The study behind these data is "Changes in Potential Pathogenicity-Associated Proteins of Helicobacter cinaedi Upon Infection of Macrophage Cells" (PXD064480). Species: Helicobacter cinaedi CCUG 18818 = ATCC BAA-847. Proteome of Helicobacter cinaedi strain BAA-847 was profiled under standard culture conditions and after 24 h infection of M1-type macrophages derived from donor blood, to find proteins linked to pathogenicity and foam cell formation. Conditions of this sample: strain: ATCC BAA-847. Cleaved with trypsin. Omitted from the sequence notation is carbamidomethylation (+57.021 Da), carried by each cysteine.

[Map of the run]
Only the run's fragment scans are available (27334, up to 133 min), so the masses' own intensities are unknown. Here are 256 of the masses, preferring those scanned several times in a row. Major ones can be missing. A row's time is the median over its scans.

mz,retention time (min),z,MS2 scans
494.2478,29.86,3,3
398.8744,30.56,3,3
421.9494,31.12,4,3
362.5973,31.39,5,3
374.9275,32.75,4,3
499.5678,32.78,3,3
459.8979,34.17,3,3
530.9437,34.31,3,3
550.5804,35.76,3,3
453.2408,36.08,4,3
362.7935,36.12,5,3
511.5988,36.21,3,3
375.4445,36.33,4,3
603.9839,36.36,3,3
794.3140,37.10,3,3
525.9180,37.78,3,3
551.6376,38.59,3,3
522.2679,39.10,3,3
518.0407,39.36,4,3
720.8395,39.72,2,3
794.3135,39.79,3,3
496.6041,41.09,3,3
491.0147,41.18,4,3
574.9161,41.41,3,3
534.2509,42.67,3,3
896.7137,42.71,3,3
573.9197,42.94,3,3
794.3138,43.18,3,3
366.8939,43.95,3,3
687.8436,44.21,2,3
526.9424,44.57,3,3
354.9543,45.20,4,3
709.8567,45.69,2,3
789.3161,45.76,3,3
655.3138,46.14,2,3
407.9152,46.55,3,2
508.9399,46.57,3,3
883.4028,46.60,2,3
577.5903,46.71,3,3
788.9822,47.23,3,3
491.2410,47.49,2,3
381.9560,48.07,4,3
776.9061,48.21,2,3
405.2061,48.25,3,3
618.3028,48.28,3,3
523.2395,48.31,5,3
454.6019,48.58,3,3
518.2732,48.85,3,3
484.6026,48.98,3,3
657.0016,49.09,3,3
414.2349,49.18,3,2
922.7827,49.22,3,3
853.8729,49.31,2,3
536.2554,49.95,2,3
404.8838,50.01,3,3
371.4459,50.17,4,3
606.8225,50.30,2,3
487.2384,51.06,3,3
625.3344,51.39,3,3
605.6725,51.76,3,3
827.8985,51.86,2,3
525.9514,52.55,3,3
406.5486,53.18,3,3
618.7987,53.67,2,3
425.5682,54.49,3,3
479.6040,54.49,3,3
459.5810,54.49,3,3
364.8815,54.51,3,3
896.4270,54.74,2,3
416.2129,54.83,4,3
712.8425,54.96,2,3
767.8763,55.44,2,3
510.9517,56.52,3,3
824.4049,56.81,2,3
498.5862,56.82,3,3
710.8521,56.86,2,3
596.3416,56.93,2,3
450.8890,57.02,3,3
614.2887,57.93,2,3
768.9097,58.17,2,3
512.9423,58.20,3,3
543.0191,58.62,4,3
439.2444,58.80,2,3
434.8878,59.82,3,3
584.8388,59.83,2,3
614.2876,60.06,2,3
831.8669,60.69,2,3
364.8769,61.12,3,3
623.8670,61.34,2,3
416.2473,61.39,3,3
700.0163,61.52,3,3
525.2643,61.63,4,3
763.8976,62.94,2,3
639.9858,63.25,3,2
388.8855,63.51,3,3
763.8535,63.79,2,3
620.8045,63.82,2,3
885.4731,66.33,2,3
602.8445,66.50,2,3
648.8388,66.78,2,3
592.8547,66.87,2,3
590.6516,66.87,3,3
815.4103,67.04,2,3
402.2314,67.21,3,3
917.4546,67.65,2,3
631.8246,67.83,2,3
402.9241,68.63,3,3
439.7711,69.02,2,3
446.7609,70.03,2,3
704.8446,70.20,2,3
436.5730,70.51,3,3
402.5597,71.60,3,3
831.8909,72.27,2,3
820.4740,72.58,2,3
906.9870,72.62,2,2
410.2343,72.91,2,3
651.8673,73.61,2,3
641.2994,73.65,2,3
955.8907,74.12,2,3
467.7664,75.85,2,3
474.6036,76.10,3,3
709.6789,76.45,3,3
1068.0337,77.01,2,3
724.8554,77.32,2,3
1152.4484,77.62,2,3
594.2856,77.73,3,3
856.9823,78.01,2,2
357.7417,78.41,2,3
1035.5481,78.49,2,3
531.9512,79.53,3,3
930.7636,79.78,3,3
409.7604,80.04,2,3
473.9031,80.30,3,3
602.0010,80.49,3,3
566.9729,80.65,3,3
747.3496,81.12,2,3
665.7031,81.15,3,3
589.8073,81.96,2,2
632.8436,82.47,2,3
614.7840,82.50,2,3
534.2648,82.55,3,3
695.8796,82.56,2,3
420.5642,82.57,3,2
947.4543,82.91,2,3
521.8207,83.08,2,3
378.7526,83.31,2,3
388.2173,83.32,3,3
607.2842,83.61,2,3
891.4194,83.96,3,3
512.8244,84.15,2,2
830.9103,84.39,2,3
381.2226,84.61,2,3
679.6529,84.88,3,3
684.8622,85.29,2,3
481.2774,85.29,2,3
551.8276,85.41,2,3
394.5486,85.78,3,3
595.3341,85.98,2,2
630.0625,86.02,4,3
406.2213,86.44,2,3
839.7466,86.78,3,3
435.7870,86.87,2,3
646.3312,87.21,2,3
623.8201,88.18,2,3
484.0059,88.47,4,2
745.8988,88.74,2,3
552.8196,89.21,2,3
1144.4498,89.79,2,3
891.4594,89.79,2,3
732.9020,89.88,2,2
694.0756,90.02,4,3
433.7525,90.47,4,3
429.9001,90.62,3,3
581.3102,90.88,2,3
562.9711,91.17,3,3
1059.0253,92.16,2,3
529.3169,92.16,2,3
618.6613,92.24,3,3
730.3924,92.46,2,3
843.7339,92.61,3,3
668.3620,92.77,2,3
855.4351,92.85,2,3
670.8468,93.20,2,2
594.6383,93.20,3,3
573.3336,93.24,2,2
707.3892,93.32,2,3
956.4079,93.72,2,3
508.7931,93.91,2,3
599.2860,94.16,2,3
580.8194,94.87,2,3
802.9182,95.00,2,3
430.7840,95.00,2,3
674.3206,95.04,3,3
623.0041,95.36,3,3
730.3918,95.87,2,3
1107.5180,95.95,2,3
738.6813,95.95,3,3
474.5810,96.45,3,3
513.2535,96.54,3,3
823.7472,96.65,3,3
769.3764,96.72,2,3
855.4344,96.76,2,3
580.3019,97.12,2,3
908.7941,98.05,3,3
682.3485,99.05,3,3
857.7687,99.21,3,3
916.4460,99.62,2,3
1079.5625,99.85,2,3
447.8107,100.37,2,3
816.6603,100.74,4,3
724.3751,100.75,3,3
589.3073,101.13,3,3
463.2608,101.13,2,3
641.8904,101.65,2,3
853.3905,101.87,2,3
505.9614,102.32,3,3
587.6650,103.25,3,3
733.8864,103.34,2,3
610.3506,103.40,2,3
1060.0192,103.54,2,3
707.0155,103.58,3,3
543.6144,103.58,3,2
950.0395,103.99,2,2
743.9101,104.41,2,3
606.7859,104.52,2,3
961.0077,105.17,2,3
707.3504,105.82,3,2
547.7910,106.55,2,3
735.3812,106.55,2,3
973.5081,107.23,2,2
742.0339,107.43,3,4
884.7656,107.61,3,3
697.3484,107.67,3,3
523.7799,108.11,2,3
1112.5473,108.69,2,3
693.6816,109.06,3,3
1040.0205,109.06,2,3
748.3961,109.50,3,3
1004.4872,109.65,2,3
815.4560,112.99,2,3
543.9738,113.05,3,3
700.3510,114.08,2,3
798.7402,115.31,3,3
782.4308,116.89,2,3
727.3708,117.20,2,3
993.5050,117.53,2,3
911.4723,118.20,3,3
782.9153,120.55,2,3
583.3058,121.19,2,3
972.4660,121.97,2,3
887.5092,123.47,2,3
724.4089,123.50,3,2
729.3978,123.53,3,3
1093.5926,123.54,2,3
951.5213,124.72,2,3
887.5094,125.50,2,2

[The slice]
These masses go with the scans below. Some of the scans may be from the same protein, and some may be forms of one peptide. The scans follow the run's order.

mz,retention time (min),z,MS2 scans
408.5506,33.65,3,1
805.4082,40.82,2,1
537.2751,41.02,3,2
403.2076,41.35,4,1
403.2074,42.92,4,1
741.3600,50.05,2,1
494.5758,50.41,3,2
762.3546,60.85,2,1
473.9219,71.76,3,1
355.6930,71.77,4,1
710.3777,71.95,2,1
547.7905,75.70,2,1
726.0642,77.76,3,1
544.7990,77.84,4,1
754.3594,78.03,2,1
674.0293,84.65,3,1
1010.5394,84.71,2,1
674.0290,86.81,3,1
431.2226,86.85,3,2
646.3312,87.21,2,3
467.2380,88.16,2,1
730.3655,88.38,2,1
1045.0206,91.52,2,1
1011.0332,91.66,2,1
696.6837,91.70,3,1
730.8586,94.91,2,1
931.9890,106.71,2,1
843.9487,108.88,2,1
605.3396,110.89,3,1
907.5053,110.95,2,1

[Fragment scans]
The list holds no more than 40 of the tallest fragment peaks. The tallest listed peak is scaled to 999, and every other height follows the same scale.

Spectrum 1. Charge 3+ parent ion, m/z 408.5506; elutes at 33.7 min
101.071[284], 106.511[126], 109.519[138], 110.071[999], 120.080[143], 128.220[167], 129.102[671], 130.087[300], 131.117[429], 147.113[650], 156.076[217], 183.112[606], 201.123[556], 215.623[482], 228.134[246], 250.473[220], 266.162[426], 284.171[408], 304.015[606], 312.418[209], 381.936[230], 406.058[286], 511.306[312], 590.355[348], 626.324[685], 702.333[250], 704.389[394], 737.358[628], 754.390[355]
Hits:
1. LQEVQDNLHK	95%
Source protein: ATP synthase subunit b (atpF', A0AAI8MMW9)
Peak labels:
ion	m/z
Imm-Q	101.07
Imm-H	110.07
y1-H2O	129.10
y1-NH3	130.09
y1	147.11
y2-H2O	266.16
y2	284.17
y5	626.32
y6-NH3	737.36
y6	754.39

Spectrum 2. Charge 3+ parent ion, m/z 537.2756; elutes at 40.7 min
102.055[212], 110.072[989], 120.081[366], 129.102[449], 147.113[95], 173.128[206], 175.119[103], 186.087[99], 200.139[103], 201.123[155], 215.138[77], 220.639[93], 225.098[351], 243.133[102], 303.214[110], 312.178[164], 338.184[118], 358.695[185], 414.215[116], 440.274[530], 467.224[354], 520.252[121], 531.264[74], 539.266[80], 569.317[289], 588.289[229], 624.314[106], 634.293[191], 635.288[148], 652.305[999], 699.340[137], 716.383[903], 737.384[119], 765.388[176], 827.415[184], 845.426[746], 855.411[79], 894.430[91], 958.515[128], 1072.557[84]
Hits:
1. HSLEANIEFEHRK	99%
Source protein: ATP synthase subunit b (atpF', A0AAI8MMW9)
Peak labels:
ion	m/z
Imm-E	102.06
Imm-H	110.07
Imm-F	120.08
y1-H2O	129.10
y1	147.11
SL-CO internal	173.13
AN internal	186.09
SL internal	201.12
LE-CO internal	215.14
y3(2+)	220.64
b2	225.10
LE internal	243.13
y2	303.21
b3	338.18
y5(2+)	358.70
y6-H2O(2+)	414.22
y3	440.27
b4	467.22
b5-H2O	520.25
prec-H2O(3+)	531.26
y4	569.32
a6	624.31
b6-H2O	634.29
b6	652.31
y5	716.38
b7	765.39
y6-H2O	827.42
y6	845.43
b8	894.43
y7	958.52
y8	1072.56

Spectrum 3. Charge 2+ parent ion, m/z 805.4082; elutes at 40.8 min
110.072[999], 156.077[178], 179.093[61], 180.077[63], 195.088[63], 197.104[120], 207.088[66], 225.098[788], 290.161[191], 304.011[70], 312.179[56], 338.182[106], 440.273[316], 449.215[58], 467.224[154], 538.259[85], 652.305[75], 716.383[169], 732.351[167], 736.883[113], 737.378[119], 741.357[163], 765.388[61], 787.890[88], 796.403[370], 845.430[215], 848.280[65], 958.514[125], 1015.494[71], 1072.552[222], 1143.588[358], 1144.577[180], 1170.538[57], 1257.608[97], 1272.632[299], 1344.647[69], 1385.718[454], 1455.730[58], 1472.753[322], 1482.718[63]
The same neutral mass as scan 2, at another charge and at about the same time. Shared peaks include scan 2's b4, b6, b7, y3, y5, y6, y7 and y8.
Hits:
1. HSLEANIEFEHRK	99%
Source protein: ATP synthase subunit b (atpF', A0AAI8MMW9)
Peak labels:
ion	m/z
Imm-H	110.07
a2	197.10
b2-H2O	207.09
b2	225.10
b3	338.18
y3	440.27
b4-H2O	449.22
b4	467.22
b5	538.26
b6	652.31
y5	716.38
b12(2+)	732.35
y12(2+)	736.88
y12(2+) M+1	737.38
b7	765.39
prec-H2O(2+)	796.40
y6	845.43
y7	958.51
y8	1072.55
y9	1143.59
b10	1170.54
y10	1272.63
y11	1385.72
y12-NH3	1455.73
y12	1472.75

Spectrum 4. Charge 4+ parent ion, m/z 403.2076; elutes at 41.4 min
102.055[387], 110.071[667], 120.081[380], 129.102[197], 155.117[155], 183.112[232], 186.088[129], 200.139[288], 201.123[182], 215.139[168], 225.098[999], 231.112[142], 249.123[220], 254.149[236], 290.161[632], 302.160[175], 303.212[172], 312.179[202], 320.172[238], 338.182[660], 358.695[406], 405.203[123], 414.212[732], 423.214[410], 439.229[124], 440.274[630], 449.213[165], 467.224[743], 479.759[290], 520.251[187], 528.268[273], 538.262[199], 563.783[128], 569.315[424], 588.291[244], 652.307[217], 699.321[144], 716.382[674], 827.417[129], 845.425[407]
The same neutral mass as scan 3, in a different charge state. The peaks in common include that scan's b2, b3, b4, b5, b6, y3, y5 and y6.
Hits:
1. HSLEANIEFEHRK	99%
Source protein: ATP synthase subunit b (atpF', A0AAI8MMW9)
Peak labels:
ion	m/z
Imm-E	102.06
Imm-H	110.07
Imm-F	120.08
y1-H2O	129.10
SL-H2O internal	183.11
AN internal	186.09
SL internal	201.12
b2	225.10
y2	303.21
y7(3+)	320.17
b3	338.18
y5(2+)	358.70
y6-H2O(2+)	414.21
y6(2+)	423.21
a4	439.23
y3	440.27
b4-H2O	449.21
b4	467.22
y7(2+)	479.76
b5-H2O	520.25
y8-NH3(2+)	528.27
b5	538.26
y9-NH3(2+)	563.78
y4	569.32
b6	652.31
y5	716.38
y6-H2O	827.42
y6	845.43

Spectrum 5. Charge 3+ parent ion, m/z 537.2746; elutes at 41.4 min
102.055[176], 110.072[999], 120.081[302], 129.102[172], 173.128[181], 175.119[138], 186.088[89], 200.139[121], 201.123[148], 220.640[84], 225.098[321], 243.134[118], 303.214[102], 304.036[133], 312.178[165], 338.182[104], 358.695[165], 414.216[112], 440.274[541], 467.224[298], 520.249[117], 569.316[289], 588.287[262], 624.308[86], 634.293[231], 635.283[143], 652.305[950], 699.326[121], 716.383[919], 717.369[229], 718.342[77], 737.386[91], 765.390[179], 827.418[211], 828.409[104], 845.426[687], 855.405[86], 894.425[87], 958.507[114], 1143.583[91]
Same neutral mass as scan 3, in a different charge state. Recurring here: that scan's b4, b6, b7, y3, y5, y6, y7 and y9.
Hits:
1. HSLEANIEFEHRK	99%
Source protein: ATP synthase subunit b (atpF', A0AAI8MMW9)
Peak labels:
ion	m/z
Imm-E	102.06
Imm-H	110.07
Imm-F	120.08
y1-H2O	129.10
SL-CO internal	173.13
AN internal	186.09
SL internal	201.12
y3(2+)	220.64
b2	225.10
LE internal	243.13
y2	303.21
b3	338.18
y5(2+)	358.70
y3	440.27
b4	467.22
b5-H2O	520.25
y4	569.32
a6	624.31
b6-H2O	634.29
b6-NH3	635.28
b6	652.31
y5	716.38
b7	765.39
y6-H2O	827.42
y6	845.43
b8	894.43
y7	958.51
y9	1143.58

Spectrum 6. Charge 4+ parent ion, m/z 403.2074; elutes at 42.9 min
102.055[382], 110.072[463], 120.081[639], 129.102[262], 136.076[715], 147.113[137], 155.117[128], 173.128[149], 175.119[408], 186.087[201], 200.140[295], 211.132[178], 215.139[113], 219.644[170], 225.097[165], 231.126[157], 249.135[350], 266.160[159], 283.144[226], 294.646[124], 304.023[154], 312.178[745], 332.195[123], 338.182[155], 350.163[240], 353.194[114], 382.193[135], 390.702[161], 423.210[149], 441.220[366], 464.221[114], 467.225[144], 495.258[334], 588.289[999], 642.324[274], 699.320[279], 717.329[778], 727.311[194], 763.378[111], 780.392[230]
Same precursor as scan 4, but 2 min later. The peaks in common include scan 4's b2, b3 and b4.
Hits:
1. HSLEANIEFEHRK	90%
Source protein: ATP synthase subunit b (atpF', A0AAI8MMW9)
Peak labels:
ion	m/z
Imm-E	102.06
Imm-H	110.07
Imm-F	120.08
y1-H2O	129.10
y1	147.11
b2	225.10
b3	338.18
b4	467.23

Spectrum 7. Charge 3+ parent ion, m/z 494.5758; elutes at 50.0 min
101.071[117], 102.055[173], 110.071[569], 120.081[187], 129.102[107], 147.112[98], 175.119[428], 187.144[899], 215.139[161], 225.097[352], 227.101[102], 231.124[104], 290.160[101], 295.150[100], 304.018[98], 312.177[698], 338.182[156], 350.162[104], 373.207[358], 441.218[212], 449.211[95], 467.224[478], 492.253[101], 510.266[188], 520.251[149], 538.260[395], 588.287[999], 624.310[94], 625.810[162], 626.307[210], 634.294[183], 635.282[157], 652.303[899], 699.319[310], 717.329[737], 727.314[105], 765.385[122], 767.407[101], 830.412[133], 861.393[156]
Against scan 6, this peptide measures about 128.09 Da lighter. The peaks in common include scan 6's b2, b3 and b4.
Hits:
1. HSLEANIEFEHR	99%
Source protein: ATP synthase subunit b (atpF', A0AAI8MMW9)
Peak labels:
ion	m/z
Imm-E	102.06
Imm-H	110.07
Imm-F	120.08
y1	175.12
b2	225.10
y2-NH3	295.15
y2	312.18
b3	338.18
y5-H2O(2+)	350.16
y3	441.22
b4-H2O	449.21
b4	467.22
a5	510.27
b5-H2O	520.25
b5	538.26
y4	588.29
a6	624.31
b6-H2O	634.29
b6-NH3	635.28
b6	652.30
y5-H2O	699.32
y5	717.33
b7	765.39
y6	830.41

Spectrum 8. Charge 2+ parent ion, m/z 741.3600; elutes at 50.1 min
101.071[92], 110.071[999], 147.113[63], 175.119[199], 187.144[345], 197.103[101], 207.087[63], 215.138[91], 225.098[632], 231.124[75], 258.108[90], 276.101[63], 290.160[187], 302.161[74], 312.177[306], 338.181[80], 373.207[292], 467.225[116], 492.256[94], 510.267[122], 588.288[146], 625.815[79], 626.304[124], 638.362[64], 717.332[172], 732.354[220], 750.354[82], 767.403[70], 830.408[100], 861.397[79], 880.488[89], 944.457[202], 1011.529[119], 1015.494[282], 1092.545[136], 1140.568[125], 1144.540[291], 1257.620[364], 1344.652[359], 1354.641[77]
The same neutral mass as scan 7, in a different charge state and at about the same time. Recurring here: that scan's b2, b3, b4, y1, y2, y4, y5 and y6.
Hits:
1. HSLEANIEFEHR	99%
Source protein: ATP synthase subunit b (atpF', A0AAI8MMW9)
Peak labels:
ion	m/z
Imm-H	110.07
y1	175.12
a2	197.10
b2-H2O	207.09
b2	225.10
y2	312.18
b3	338.18
b4	467.23
y4	588.29
y5	717.33
prec-H2O(2+)	732.35
y6	830.41
y7	944.46
y8	1015.49
y9	1144.54
y10	1257.62
y11	1344.65

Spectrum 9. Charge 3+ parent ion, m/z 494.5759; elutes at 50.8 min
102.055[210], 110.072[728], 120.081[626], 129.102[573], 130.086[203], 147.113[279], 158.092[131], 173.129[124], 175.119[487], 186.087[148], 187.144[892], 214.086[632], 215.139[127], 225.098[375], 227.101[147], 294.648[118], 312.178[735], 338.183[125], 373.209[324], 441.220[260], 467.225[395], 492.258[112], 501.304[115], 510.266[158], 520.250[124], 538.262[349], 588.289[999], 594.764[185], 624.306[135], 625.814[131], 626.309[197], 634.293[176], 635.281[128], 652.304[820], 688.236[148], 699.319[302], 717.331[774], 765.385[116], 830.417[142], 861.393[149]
Same precursor as scan 7. Shared peaks include scan 7's b6, b7, y1, y2, y3, y4, y5 and y6.
Hits:
1. HSLEANIEFEHR	99%
Source protein: ATP synthase subunit b (atpF', A0AAI8MMW9)
Peak labels:
ion	m/z
Imm-E	102.06
Imm-H	110.07
Imm-F	120.08
y1-NH3	158.09
y1	175.12
AN internal	186.09
b2	225.10
y4(2+)	294.65
y2	312.18
b3	338.18
y3	441.22
b4	467.23
a5	510.27
b5-H2O	520.25
b5	538.26
y4	588.29
a6	624.31
b6-H2O	634.29
b6-NH3	635.28
b6	652.30
y5-H2O	699.32
y5	717.33
b7	765.39
y6	830.42

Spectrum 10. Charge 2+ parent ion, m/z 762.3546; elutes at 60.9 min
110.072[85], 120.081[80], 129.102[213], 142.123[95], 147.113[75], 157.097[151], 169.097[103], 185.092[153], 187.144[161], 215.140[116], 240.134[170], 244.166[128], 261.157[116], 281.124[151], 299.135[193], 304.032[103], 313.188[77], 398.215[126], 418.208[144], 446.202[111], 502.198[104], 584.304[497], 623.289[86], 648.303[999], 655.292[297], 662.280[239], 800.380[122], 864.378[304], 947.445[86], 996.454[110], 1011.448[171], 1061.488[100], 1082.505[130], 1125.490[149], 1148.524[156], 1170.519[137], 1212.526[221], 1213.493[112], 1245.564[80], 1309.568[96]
Hits:
1. LTPSNFTDPM[Oxidation]QEK	99%
Source protein: Membrane protein insertase YidC (yidC, A0AAI8MNE4)
Peak labels:
ion	m/z
Imm-F	120.08
y1-H2O	129.10
y1	147.11
a2	187.14
b2	215.14
PSN-H2O internal	281.12
PSN internal	299.14
PSNF internal	446.20
PM[Oxidation]QE internal	502.20
y5-CH4SO	584.30
y11-CH4SO(2+)	623.29
y5	648.30
y11(2+)	655.29
PSNFTD internal	662.28
y7-CH4SO	800.38
y7	864.38
y8-CH4SO	947.45
y8	1011.45
y9-CH4SO	1061.49
y9	1125.49
y10-CH4SO	1148.52
y10	1212.53
y11	1309.57

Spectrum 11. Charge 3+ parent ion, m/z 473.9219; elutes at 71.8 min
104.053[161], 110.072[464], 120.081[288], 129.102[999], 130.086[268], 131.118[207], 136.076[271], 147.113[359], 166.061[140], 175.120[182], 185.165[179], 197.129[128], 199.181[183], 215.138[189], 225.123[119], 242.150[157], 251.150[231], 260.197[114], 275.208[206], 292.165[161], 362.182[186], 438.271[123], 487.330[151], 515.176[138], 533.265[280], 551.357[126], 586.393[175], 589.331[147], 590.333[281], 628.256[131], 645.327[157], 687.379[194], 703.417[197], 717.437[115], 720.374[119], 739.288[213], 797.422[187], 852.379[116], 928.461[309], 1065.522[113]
Hits:
1. LQIHMMDLYKK	99%
Source protein: Membrane protein insertase YidC (yidC, A0AAI8MNE4)
Peak labels:
ion	m/z
Imm-M	104.05
Imm-H	110.07
y1-H2O	129.10
y1-NH3	130.09
Imm-Y	136.08
y1	147.11
b2-NH3	225.12
b2	242.15
IH internal	251.15
y2	275.21
YK internal	292.17
y3	438.27
HMMD internal	515.18
y8(2+)	533.27
y4	551.36
y10-NH3(2+)	645.33
y6	797.42
b7-NH3	852.38
y7	928.46
y8	1065.52

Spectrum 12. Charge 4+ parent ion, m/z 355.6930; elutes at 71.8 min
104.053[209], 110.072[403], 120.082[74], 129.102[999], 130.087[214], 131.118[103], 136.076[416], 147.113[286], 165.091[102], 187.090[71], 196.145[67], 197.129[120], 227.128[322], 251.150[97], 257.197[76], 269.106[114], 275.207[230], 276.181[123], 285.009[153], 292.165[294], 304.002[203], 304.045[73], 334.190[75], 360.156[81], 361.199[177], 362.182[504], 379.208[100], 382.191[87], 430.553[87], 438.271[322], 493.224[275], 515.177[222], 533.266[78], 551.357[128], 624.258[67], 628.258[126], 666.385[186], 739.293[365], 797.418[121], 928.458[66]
Same neutral mass as scan 11, in a different charge state and at about the same time. The peaks in common include scan 11's y1, y2, y3, y4, y6, y7 and y8(2+).
Hits:
1. LQIHMMDLYKK	99%
Source protein: Membrane protein insertase YidC (yidC, A0AAI8MNE4)
Peak labels:
ion	m/z
Imm-M	104.05
Imm-H	110.07
y1-H2O	129.10
y1-NH3	130.09
Imm-Y	136.08
y1	147.11
y2-H2O	257.20
y2	275.21
y4(2+)	276.18
MDL internal	360.16
QIH internal	379.21
IHM internal	382.19
y3	438.27
HMMD internal	515.18
y8(2+)	533.27
y4	551.36
y5	666.39
y6	797.42
y7	928.46

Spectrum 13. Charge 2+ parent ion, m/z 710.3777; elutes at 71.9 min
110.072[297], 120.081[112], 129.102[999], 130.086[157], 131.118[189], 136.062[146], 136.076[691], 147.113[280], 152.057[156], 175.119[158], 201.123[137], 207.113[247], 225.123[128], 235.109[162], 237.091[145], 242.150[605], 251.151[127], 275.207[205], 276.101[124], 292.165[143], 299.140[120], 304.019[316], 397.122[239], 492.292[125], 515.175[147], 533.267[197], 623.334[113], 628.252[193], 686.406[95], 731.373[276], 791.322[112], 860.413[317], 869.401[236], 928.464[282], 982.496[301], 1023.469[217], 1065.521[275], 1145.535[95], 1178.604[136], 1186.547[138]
The same neutral mass as scan 12, in a different charge state and at about the same time. Shared peaks include scan 12's y1, y2, y7 and y8(2+).
Hits:
1. LQIHMMDLYKK	99%
Source protein: Membrane protein insertase YidC (yidC, A0AAI8MNE4)
Peak labels:
ion	m/z
Imm-H	110.07
y1-H2O	129.10
y1-NH3	130.09
Imm-Y	136.08
y1	147.11
b2-NH3	225.12
b2	242.15
IH internal	251.15
y2	275.21
YK internal	292.17
b4	492.29
HMMD internal	515.18
y8(2+)	533.27
b5	623.33
b7	869.40
y7	928.46
y8	1065.52
y9	1178.60

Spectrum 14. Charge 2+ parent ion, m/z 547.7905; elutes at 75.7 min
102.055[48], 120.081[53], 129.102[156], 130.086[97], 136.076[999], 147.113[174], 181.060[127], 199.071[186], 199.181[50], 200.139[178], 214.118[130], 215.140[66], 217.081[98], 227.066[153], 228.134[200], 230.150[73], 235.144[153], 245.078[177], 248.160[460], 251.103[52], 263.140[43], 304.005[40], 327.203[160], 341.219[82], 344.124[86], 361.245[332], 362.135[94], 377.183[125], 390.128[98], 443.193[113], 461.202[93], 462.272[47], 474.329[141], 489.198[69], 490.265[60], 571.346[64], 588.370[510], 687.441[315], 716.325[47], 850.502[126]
Hits:
1. EDYVNIITK	99%
Source protein: ATP synthase subunit b (atpF', A0AAI8MMW9)
Peak labels:
ion	m/z
a1	102.06
y1-H2O	129.10
y1-NH3	130.09
Imm-Y	136.08
y1	147.11
NI-CO internal	200.14
VN internal	214.12
IT internal	215.14
a2	217.08
b2-H2O	227.07
NI internal	228.13
y2-H2O	230.15
YV-CO internal	235.14
b2	245.08
y2	248.16
YV internal	263.14
VNI internal	327.20
NII internal	341.22
y3	361.25
YVN internal	377.18
b3-H2O	390.13
y4	474.33
b4-H2O	489.20
YVNI internal	490.27
y5-NH3	571.35
y5	588.37
y6	687.44
b6-H2O	716.33
y7	850.50

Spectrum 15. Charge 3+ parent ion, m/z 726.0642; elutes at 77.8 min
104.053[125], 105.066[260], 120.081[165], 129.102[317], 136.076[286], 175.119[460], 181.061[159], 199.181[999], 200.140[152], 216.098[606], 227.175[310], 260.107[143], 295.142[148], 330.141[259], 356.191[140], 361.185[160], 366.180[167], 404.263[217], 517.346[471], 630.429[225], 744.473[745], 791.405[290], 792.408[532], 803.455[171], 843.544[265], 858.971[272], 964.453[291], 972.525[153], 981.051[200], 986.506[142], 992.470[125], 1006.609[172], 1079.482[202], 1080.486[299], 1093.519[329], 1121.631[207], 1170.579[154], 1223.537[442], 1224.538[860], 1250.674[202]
Hits:
1. SQNLQLNKEDYVNIITKR	99%
Source protein: ATP synthase subunit b (atpF', A0AAI8MMW9)
Peak labels:
ion	m/z
Imm-Y	136.08
y1	175.12
II-CO internal	199.18
b2	216.10
II internal	227.18
b3	330.14
QNL internal	356.19
y3	404.26
y4	517.35
y5	630.43
y6	744.47
y13(2+)	803.46
y7	843.54
y14-NH3(2+)	858.97
y16-NH3(2+)	972.53
y16(2+)	981.05
y8	1006.61
y9	1121.63
b10	1170.58
y10	1250.67

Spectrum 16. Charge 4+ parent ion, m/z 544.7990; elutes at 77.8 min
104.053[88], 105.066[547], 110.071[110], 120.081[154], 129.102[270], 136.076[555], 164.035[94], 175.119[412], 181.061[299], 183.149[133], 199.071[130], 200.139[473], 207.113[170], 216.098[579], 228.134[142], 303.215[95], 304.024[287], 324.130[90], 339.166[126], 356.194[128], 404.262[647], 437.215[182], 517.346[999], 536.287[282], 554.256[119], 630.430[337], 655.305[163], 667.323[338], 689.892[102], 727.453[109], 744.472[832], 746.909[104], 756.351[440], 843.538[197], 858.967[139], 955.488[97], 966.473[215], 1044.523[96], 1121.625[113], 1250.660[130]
The same neutral mass as scan 15, in a different charge state and at about the same time. Recurring here: scan 15's b2, y1, y3, y4, y5, y6, y7 and y9.
Hits:
1. SQNLQLNKEDYVNIITKR	99%
Source protein: ATP synthase subunit b (atpF', A0AAI8MMW9)
Peak labels:
ion	m/z
Imm-Y	136.08
y1	175.12
b2-NH3	199.07
NL-CO internal	200.14
b2	216.10
NL internal	228.13
y2	303.22
QNL internal	356.19
y3	404.26
y4	517.35
b5-NH3	554.26
y5	630.43
b11(2+)	667.32
y11(2+)	689.89
y6-NH3	727.45
y6	744.47
y12(2+)	746.91
y7	843.54
y14-NH3(2+)	858.97
y9	1121.63
Probably co-isolated: HADIVMPITTSYER, 3+, precursor 544.94. Ions: b3 324.13, b4 437.22, b5 536.29, y5 655.31, y6 756.35

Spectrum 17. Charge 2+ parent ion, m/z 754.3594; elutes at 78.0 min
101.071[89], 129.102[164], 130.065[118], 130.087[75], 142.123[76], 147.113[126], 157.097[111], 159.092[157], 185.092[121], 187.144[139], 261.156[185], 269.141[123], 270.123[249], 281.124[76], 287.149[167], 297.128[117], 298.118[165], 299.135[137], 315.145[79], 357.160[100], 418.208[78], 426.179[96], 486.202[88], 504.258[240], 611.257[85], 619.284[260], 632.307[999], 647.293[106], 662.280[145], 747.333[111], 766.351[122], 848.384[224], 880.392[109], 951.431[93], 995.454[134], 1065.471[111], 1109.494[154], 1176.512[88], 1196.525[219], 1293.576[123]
Relative to scan 10, the neutral mass is about 15.99 Da lighter. Recurring here: that scan's y1. Shifted by that mass: that scan's y5 to 632.31, y7 to 848.38, y8 to 995.45, y9 to 1109.49, y10 to 1196.53.
Hits:
1. LTPSNFTDPMQEK	99%
Source protein: Membrane protein insertase YidC (yidC, A0AAI8MNE4)
Peak labels:
ion	m/z
Imm-Q	101.07
y1-H2O	129.10
y1-NH3	130.09
y1	147.11
a2	187.14
PSN-H2O internal	281.12
PSN internal	299.14
PMQ internal	357.16
PMQE internal	486.20
y5	632.31
y11(2+)	647.29
PSNFTD internal	662.28
y6	747.33
y7	848.38
y8	995.45
y9	1109.49
y10	1196.53
y11	1293.58

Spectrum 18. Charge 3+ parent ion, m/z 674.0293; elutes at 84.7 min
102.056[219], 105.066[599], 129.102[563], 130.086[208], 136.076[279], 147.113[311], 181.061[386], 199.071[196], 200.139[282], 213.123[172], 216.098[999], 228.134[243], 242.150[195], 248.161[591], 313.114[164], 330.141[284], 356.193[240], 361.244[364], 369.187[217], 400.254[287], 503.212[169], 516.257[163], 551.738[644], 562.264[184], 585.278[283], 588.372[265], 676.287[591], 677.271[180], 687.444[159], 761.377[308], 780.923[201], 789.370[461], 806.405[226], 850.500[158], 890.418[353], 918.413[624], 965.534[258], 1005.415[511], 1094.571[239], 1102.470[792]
Against scan 16, the neutral mass is about 156.10 Da lighter. Recurring here: that scan's b2. Moved by the same mass: scan 16's y2 to 147.11 (y1 here), y3 to 248.16 (y2 here), y4 to 361.24 (y3 here), y6 to 588.37 (y5 here), y7 to 687.44 (y6 here).
Hits:
1. SQNLQLNKEDYVNIITK	99%
Source protein: ATP synthase subunit b (atpF', A0AAI8MMW9)
Peak labels:
ion	m/z
Imm-E	102.06
y1-H2O	129.10
y1-NH3	130.09
Imm-Y	136.08
y1	147.11
b2-NH3	199.07
b2	216.10
y2	248.16
b3-NH3	313.11
b3	330.14
QNL internal	356.19
y3	361.24
y5	588.37
y6	687.44
y13-NH3(2+)	780.92
y7	850.50
y8	965.53
y9	1094.57

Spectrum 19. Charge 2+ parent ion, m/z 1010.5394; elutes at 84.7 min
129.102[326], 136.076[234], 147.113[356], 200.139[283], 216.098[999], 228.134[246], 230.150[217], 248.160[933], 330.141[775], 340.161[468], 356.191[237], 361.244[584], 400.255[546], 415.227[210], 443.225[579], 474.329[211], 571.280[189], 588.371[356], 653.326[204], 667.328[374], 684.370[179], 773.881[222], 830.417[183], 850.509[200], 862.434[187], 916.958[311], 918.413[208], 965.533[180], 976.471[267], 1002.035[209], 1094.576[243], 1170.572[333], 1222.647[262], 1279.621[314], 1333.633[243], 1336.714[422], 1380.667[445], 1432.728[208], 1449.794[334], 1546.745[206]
The same neutral mass as scan 18, at another charge and at about the same time. The peaks in common include that scan's b3, y1, y2, y3, y5, y7, y8 and y9.
Hits:
1. SQNLQLNKEDYVNIITK	99%
Source protein: ATP synthase subunit b (atpF', A0AAI8MMW9)
Peak labels:
ion	m/z
y1-H2O	129.10
Imm-Y	136.08
y1	147.11
NL-CO internal	200.14
b2	216.10
NL internal	228.13
y2-H2O	230.15
y2	248.16
b3	330.14
QNL internal	356.19
y3	361.24
a4	415.23
b4	443.23
y4	474.33
b5	571.28
y5	588.37
b11(2+)	667.33
b6	684.37
b13(2+)	773.88
b14(2+)	830.42
y7	850.51
y8	965.53
prec-NH3(2+)	1002.04
y9	1094.58
b10	1170.57
y10	1222.65
b11	1333.63
y11	1336.71
b12	1432.73
y12	1449.79
b13	1546.75

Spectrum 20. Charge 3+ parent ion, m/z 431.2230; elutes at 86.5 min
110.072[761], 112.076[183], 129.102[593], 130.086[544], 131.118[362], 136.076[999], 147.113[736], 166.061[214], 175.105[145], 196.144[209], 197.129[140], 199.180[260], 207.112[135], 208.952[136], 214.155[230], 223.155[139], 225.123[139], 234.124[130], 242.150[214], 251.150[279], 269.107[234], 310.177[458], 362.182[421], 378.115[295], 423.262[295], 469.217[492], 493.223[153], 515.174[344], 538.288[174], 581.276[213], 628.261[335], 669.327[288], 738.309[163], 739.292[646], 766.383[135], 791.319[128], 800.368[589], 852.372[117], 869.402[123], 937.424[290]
Compared with scan 13, this peptide measures about 128.09 Da lighter. The peaks in common include that scan's b2, b7 and y1. Moved by the same mass, divided by the ion's charge: that scan's y7 to 800.37 (y6 here), y8 to 937.42 (y7 here), y8(2+) to 469.22 (y7(2+) here).
Hits:
1. LQIHMMDLYK	99%
Source protein: Membrane protein insertase YidC (yidC, A0AAI8MNE4)
Peak labels:
ion	m/z
Imm-H	110.07
y1-H2O	129.10
y1-NH3	130.09
Imm-Y	136.08
y1	147.11
a2	214.16
IH-CO internal	223.16
b2-NH3	225.12
b2	242.15
IH internal	251.15
HM internal	269.11
y2	310.18
MMD internal	378.12
y3	423.26
y7(2+)	469.22
HMMD internal	515.17
y4	538.29
y9-NH3(2+)	581.28
y5	669.33
y6	800.37
b7-NH3	852.37
b7	869.40
y7	937.42

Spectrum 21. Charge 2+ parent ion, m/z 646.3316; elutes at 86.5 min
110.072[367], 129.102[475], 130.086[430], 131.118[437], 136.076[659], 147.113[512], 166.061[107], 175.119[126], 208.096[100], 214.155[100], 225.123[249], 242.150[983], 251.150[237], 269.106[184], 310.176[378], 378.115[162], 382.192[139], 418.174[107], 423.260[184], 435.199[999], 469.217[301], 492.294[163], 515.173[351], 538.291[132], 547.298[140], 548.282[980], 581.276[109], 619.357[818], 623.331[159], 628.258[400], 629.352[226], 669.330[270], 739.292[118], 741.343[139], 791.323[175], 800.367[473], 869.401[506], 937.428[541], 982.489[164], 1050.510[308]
Same neutral mass as scan 20, at another charge and at about the same time. Recurring here: scan 20's y1, y2, y3, y4, y5, y6, y7 and y7(2+).
Hits:
1. LQIHMMDLYK	99%
Source protein: Membrane protein insertase YidC (yidC, A0AAI8MNE4)
Peak labels:
ion	m/z
Imm-H	110.07
y1-H2O	129.10
y1-NH3	130.09
Imm-Y	136.08
y1	147.11
a2	214.16
b2-NH3	225.12
b2	242.15
IH internal	251.15
HM internal	269.11
y2	310.18
MMD internal	378.12
IHM internal	382.19
y3	423.26
b7(2+)	435.20
y7(2+)	469.22
b4	492.29
HMMD internal	515.17
y4	538.29
y9-NH3(2+)	581.28
b5	623.33
y5	669.33
y6	800.37
b7	869.40
y7	937.43
b8	982.49
y8	1050.51

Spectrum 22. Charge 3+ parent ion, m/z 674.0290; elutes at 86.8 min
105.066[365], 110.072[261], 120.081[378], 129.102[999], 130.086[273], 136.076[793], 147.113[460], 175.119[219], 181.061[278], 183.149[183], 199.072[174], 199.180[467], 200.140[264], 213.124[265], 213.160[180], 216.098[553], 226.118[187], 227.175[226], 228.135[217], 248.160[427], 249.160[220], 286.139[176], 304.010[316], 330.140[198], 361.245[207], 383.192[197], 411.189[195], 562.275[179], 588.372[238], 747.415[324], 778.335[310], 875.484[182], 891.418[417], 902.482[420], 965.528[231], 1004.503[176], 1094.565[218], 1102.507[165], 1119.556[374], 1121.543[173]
The same precursor as scan 18, but 2 min later. The peaks in common include scan 18's b2, b3, y1, y2, y3, y5, y8 and y9.
Hits:
1. SQNLQLNKEDYVNIITK	99%
Source protein: ATP synthase subunit b (atpF', A0AAI8MMW9)
Peak labels:
ion	m/z
y1-H2O	129.10
y1-NH3	130.09
Imm-Y	136.08
y1	147.11
b2-NH3	199.07
b2	216.10
y2	248.16
b3	330.14
y3	361.25
y5	588.37
y8	965.53
y9	1094.57

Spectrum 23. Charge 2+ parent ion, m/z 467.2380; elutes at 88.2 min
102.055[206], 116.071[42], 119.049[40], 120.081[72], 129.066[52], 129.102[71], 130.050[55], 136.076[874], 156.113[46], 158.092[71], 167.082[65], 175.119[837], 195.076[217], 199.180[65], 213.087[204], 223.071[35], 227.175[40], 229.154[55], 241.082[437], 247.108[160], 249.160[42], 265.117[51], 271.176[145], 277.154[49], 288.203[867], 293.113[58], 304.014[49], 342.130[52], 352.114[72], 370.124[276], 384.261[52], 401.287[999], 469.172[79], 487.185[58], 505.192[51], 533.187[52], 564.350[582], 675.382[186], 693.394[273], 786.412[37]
Hits:
1. [Gln->pyro-Glu]-QEEYLIR	99%
Source protein: ATP synthase subunit b (atpF', A0AAI8MMW9)
Peak labels:
ion	m/z
Imm-E	102.06
Imm-Y	136.08
y1-NH3	158.09
y1	175.12
LI-CO internal	199.18
a2	213.09
b2-H2O	223.07
LI internal	227.18
b2	241.08
YL-CO internal	249.16
EY-CO internal	265.12
y2-NH3	271.18
YL internal	277.15
y2	288.20
EY internal	293.11
a3	342.13
b3-H2O	352.11
b3	370.12
y3-NH3	384.26
y3	401.29
a4	505.19
b4	533.19
y4	564.35
y5-H2O	675.38
y5	693.39

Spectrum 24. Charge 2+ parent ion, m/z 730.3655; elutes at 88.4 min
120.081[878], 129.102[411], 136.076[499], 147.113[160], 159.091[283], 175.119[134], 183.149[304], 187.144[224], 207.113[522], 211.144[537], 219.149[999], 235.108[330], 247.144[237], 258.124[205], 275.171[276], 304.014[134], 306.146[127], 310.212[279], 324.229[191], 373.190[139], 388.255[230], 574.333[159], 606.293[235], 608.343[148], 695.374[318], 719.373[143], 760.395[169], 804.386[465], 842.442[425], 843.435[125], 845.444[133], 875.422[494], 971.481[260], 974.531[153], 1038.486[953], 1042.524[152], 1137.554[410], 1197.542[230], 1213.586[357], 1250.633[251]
Hits:
1. FVGNAEFSGYIGAK	99%
Source protein: Membrane protein insertase YidC (yidC, A0AAI8MNE4)
Peak labels:
ion	m/z
Imm-F	120.08
y1-H2O	129.10
Imm-Y	136.08
y1	147.11
a2	219.15
b2	247.14
y3	275.17
y4	388.26
y6	608.34
y7	695.37
y8	842.44
y9	971.48
y10	1042.52
y12	1213.59
Probably co-isolated: IPLVYAGGESEIGR, 2+, precursor 730.89. Ions: y1 175.12, b2 211.14, b3 324.23, y8 804.39, y9 875.42, y10 1038.49, y11 1137.55, y12 1250.63

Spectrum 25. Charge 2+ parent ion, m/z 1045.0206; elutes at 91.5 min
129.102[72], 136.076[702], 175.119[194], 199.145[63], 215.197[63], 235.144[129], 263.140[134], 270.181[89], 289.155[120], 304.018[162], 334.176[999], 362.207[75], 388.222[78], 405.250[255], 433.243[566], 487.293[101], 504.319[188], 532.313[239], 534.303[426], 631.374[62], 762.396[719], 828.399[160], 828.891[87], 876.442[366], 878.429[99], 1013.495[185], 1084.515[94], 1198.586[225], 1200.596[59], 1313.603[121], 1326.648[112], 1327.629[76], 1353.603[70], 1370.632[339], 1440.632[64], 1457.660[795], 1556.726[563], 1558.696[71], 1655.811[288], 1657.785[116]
Hits:
1. GLYVVVSGDNAHNPMPYVR with an M+1 precursor	99%
Source protein: Membrane protein insertase YidC (yidC, A0AAI8MNE4)
Peak labels:
ion	m/z
Imm-Y	136.08
y1	175.12
VV internal	199.15
YV-CO internal	235.14
YV internal	263.14
b3	334.18
YVV internal	362.21
a4	405.25
b4	433.24
a5	504.32
b5	532.31
y4	534.30
b6	631.37
y6	762.40
y15(2+)	828.40
y7	876.44
y8	1013.50
y10	1198.59
y11	1313.60
b13	1326.65
y12-NH3	1353.60
y12	1370.63
y13-NH3	1440.63
y13	1457.66
y14	1556.73
y15	1655.81

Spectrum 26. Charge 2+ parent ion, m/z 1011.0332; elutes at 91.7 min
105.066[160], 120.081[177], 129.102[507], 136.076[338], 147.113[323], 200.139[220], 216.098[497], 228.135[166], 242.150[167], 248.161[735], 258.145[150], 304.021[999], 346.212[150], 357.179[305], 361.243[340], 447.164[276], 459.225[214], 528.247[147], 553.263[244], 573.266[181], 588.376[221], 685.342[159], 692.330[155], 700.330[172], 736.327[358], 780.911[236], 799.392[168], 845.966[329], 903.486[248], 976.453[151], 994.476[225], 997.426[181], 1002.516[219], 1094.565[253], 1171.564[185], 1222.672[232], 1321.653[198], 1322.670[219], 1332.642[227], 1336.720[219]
Against scan 18, the neutral mass is about 0.99 Da heavier. Recurring here: scan 18's b2, y1, y2, y3, y5 and y9.
Hits:
1. SQN[Deamidated]LQLNKEDYVNIITK	95%
Source protein: ATP synthase subunit b (atpF', A0AAI8MMW9)
Peak labels:
ion	m/z
y1-H2O	129.10
Imm-Y	136.08
y1	147.11
LN-CO internal	200.14
b2	216.10
LN internal	228.14
LQ internal	242.15
y2	248.16
KE internal	258.15
QN[Deamidated]L internal	357.18
y3	361.24
y5	588.38
b6	685.34
y13-NH3(2+)	780.91
b7	799.39
y14(2+)	845.97
y15(2+)	903.49
prec-NH3(2+)	1002.52
y9	1094.57
b10	1171.56
y10	1222.67
y11	1336.72

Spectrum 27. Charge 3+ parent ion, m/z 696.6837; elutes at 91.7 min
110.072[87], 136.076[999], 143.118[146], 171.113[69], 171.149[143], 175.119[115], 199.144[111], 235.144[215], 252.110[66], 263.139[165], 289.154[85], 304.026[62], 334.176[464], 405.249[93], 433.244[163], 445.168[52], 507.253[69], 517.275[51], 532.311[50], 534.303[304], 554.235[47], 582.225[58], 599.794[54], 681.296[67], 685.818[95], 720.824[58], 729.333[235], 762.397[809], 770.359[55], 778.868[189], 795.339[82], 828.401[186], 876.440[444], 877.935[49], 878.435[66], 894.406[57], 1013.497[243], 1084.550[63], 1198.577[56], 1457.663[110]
Hits:
1. GLYVVVSGDNAHNPMPYVR	99%
Source protein: Membrane protein insertase YidC (yidC, A0AAI8MNE4)
Peak labels:
ion	m/z
Imm-H	110.07
Imm-Y	136.08
a2	143.12
b2	171.11
VV-CO internal	171.15
y1	175.12
VV internal	199.14
YV-CO internal	235.14
HN internal	252.11
YV internal	263.14
b3	334.18
a4	405.25
b4	433.24
y8(2+)	507.25
y4-NH3	517.28
b5	532.31
y4	534.30
y10(2+)	599.79
y12(2+)	685.82
y13-NH3(2+)	720.82
y13(2+)	729.33
y6	762.40
y14-NH3(2+)	770.36
y14(2+)	778.87
y15(2+)	828.40
y7	876.44
y16(2+)	877.94
y16(2+) M+1	878.44
y8	1013.50
y10	1198.58
y13	1457.66

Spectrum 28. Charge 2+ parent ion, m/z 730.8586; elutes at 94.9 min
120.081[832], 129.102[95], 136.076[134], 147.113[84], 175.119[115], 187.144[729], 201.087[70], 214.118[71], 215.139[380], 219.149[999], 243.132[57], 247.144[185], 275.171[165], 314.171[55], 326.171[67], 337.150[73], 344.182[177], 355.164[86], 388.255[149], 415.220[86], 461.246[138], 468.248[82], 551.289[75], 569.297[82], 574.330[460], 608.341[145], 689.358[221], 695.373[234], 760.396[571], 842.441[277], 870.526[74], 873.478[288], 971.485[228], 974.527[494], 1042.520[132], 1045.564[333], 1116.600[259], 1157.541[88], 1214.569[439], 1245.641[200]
Compared with scan 24, the neutral mass is about 0.99 Da heavier. The peaks in common include scan 24's y1, y3, y4, y6, y7, y8, y9 and y10. Shifted by that mass: scan 24's y12 to 1214.57.
Hits:
1. FVGN[Deamidated]AEFSGYIGAK	90%
Source protein: Membrane protein insertase YidC (yidC, A0AAI8MNE4)
Peak labels:
ion	m/z
Imm-F	120.08
y1-H2O	129.10
Imm-Y	136.08
y1	147.11
AE internal	201.09
a2	219.15
b2	247.14
y3	275.17
y4	388.26
y6	608.34
y7	695.37
y8	842.44
y9	971.49
y10	1042.52
y11	1157.54
y12	1214.57

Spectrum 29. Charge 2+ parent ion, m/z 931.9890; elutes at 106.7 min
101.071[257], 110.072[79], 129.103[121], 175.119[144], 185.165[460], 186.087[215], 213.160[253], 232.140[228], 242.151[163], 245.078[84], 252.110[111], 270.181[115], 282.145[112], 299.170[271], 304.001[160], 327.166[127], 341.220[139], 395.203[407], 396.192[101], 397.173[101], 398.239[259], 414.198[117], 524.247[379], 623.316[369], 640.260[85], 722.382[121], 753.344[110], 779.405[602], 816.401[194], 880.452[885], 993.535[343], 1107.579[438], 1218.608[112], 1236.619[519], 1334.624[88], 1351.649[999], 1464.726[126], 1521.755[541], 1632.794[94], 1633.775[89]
Hits:
1. VLQGIDENLTGVVEYGR with an M+1 precursor	99%
Source protein: Membrane protein insertase YidC (yidC, A0AAI8MNE4)
Peak labels:
ion	m/z
Imm-Q	101.07
y1	175.12
a2	185.17
QG internal	186.09
b2	213.16
y2	232.14
LQ internal	242.15
DE internal	245.08
LQG internal	299.17
b3	341.22
y3	395.20
b4	398.24
QGID internal	414.20
y4	524.25
y5	623.32
y6	722.38
y7	779.41
y15-H2O(2+)	816.40
y8	880.45
y9	993.54
y10	1107.58
y11-H2O	1218.61
y11	1236.62
y12-NH3	1334.62
y12	1351.65
y13	1464.73
y14	1521.76
y15-NH3	1632.79

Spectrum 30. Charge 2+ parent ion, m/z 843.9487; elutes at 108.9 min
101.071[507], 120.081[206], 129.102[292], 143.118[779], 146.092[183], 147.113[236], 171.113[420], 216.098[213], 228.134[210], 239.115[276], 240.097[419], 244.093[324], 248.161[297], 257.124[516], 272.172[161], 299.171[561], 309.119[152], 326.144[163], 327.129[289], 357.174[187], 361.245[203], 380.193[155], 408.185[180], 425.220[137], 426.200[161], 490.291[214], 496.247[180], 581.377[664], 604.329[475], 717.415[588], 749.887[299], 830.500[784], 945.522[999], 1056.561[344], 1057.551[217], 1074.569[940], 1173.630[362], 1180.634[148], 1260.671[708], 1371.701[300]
Hits:
1. AVQQSVEN[Deamidated]LLNELTK	99%
Source protein: ATP synthase subunit b (atpF', A0AAI8MMW9)
Peak labels:
ion	m/z
Imm-Q	101.07
y1-H2O	129.10
a2	143.12
y1	147.11
b2	171.11
QS internal	216.10
VQ internal	228.13
NE internal	244.09
y2	248.16
QQ internal	257.12
b3	299.17
y3	361.25
y4	490.29
b5-H2O	496.25
y5	604.33
y6	717.42
y13-H2O(2+)	749.89
y7	830.50
y8	945.52
y9-H2O	1056.56
y9-NH3	1057.55
y9	1074.57
y10	1173.63
y11	1260.67
y12-NH3	1371.70

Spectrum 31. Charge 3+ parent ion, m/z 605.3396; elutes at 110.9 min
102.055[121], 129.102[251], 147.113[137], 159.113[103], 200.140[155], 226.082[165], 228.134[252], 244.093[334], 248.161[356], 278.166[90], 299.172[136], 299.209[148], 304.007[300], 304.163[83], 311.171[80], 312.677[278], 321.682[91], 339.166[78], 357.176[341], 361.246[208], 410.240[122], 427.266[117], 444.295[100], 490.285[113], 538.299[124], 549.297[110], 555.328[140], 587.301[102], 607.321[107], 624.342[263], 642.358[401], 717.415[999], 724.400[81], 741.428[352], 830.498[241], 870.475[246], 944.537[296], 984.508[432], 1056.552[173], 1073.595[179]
Compared with scan 30, the neutral mass is about 127.11 Da heavier. Recurring here: scan 30's y1, y2, y3, y4, y6 and y7.
Hits:
1. KAVQQSVENLLNELTK	99%
Source protein: ATP synthase subunit b (atpF', A0AAI8MMW9)
Peak labels:
ion	m/z
Imm-E	102.06
y1-H2O	129.10
y1	147.11
b2	200.14
EN-H2O internal	226.08
VQ internal	228.13
EN internal	244.09
y2	248.16
b5(2+)	278.17
AVQ internal	299.17
b3	299.21
b6-H2O(2+)	312.68
b6(2+)	321.68
ENL-H2O internal	339.17
ENL internal	357.18
y3	361.25
b4-NH3	410.24
b4	427.27
y4	490.29
b5-NH3	538.30
b10(2+)	549.30
b5	555.33
y5-NH3	587.30
b6-H2O	624.34
b6	642.36
y6	717.42
b7-NH3	724.40
b7	741.43
y7	830.50
b8	870.48
y8	944.54
b9	984.51
y9-NH3	1056.55
y9	1073.60

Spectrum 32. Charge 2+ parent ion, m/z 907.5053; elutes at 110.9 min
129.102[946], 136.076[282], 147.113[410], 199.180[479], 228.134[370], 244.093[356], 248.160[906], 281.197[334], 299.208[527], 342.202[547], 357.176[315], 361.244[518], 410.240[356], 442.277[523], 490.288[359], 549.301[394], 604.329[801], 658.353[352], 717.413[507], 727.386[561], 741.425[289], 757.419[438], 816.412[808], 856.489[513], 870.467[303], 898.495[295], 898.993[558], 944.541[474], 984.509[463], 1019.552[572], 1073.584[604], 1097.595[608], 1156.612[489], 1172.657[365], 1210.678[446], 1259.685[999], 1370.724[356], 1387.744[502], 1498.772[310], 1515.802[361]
Same neutral mass as scan 31, at another charge and at about the same time. Recurring here: that scan's b10(2+), y1, y2, y3, y4, y6, y8 and y9.
Hits:
1. KAVQQSVENLLNELTK	99%
Source protein: ATP synthase subunit b (atpF', A0AAI8MMW9)
Peak labels:
ion	m/z
y1-H2O	129.10
y1	147.11
VQ internal	228.13
EN internal	244.09
y2	248.16
b3-H2O	281.20
b3	299.21
ENL internal	357.18
y3	361.24
b4-NH3	410.24
y4	490.29
b10(2+)	549.30
y5	604.33
y6	717.41
b13(2+)	727.39
b7	741.43
b8	870.47
prec-H2O(2+)	898.50
prec-NH3(2+)	898.99
y8	944.54
b9	984.51
y9	1073.58
b10	1097.60
y10	1172.66
b11	1210.68
y11	1259.69
y12-NH3	1370.72
y12	1387.74
y13-NH3	1498.77
y13	1515.80

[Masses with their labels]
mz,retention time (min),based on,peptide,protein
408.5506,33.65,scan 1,LQEVQDNLHK,atpF'
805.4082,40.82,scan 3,HSLEANIEFEHRK,atpF'
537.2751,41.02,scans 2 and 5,HSLEANIEFEHRK,atpF'
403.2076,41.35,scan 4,HSLEANIEFEHRK,atpF'
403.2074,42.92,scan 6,HSLEANIEFEHRK,atpF'
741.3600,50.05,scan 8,HSLEANIEFEHR,atpF'
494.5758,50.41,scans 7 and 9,HSLEANIEFEHR,atpF'
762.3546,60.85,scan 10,LTPSNFTDPM[Oxidation]QEK,yidC
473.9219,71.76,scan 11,LQIHMMDLYKK,yidC
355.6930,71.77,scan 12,LQIHMMDLYKK,yidC
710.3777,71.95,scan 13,LQIHMMDLYKK,yidC
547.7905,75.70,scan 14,EDYVNIITK,atpF'
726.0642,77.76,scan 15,SQNLQLNKEDYVNIITKR,atpF'
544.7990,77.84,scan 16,SQNLQLNKEDYVNIITKR,atpF'
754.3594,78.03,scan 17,LTPSNFTDPMQEK,yidC
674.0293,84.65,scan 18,SQNLQLNKEDYVNIITK,atpF'
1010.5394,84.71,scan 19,SQNLQLNKEDYVNIITK,atpF'
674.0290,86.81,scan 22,SQNLQLNKEDYVNIITK,atpF'
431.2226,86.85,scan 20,LQIHMMDLYK,yidC
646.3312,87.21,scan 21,LQIHMMDLYK,yidC
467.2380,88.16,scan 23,[Gln->pyro-Glu]-QEEYLIR,atpF'
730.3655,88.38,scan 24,FVGNAEFSGYIGAK,yidC
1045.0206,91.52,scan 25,GLYVVVSGDNAHNPMPYVR with an M+1 precursor,yidC
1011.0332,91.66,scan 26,SQN[Deamidated]LQLNKEDYVNIITK,atpF'
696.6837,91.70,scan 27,GLYVVVSGDNAHNPMPYVR,yidC
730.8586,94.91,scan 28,FVGN[Deamidated]AEFSGYIGAK,yidC
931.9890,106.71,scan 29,VLQGIDENLTGVVEYGR with an M+1 precursor,yidC
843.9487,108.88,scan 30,AVQQSVEN[Deamidated]LLNELTK,atpF'
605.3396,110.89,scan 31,KAVQQSVENLLNELTK,atpF'
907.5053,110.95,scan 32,KAVQQSVENLLNELTK,atpF'

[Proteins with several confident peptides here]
- Scans 1, 2, 3, 4, 5, 6, 7, 8, 9, 14, 15, 16, 18, 19, 22, 23, 26, 30, 31 and 32: 9 peptides of ATP synthase subunit b (atpF', A0AAI8MMW9). These scans cover residues 65-74, 102-108 and 124-169 of its 171 residues.
- Scans 10, 11, 12, 13, 17, 20, 21, 24, 25, 27, 28 and 29: 6 peptides of Membrane protein insertase YidC (yidC, A0AAI8MNE4). These scans cover residues 309-341, 345-361, 433-443 and 510-522 of its 599 residues.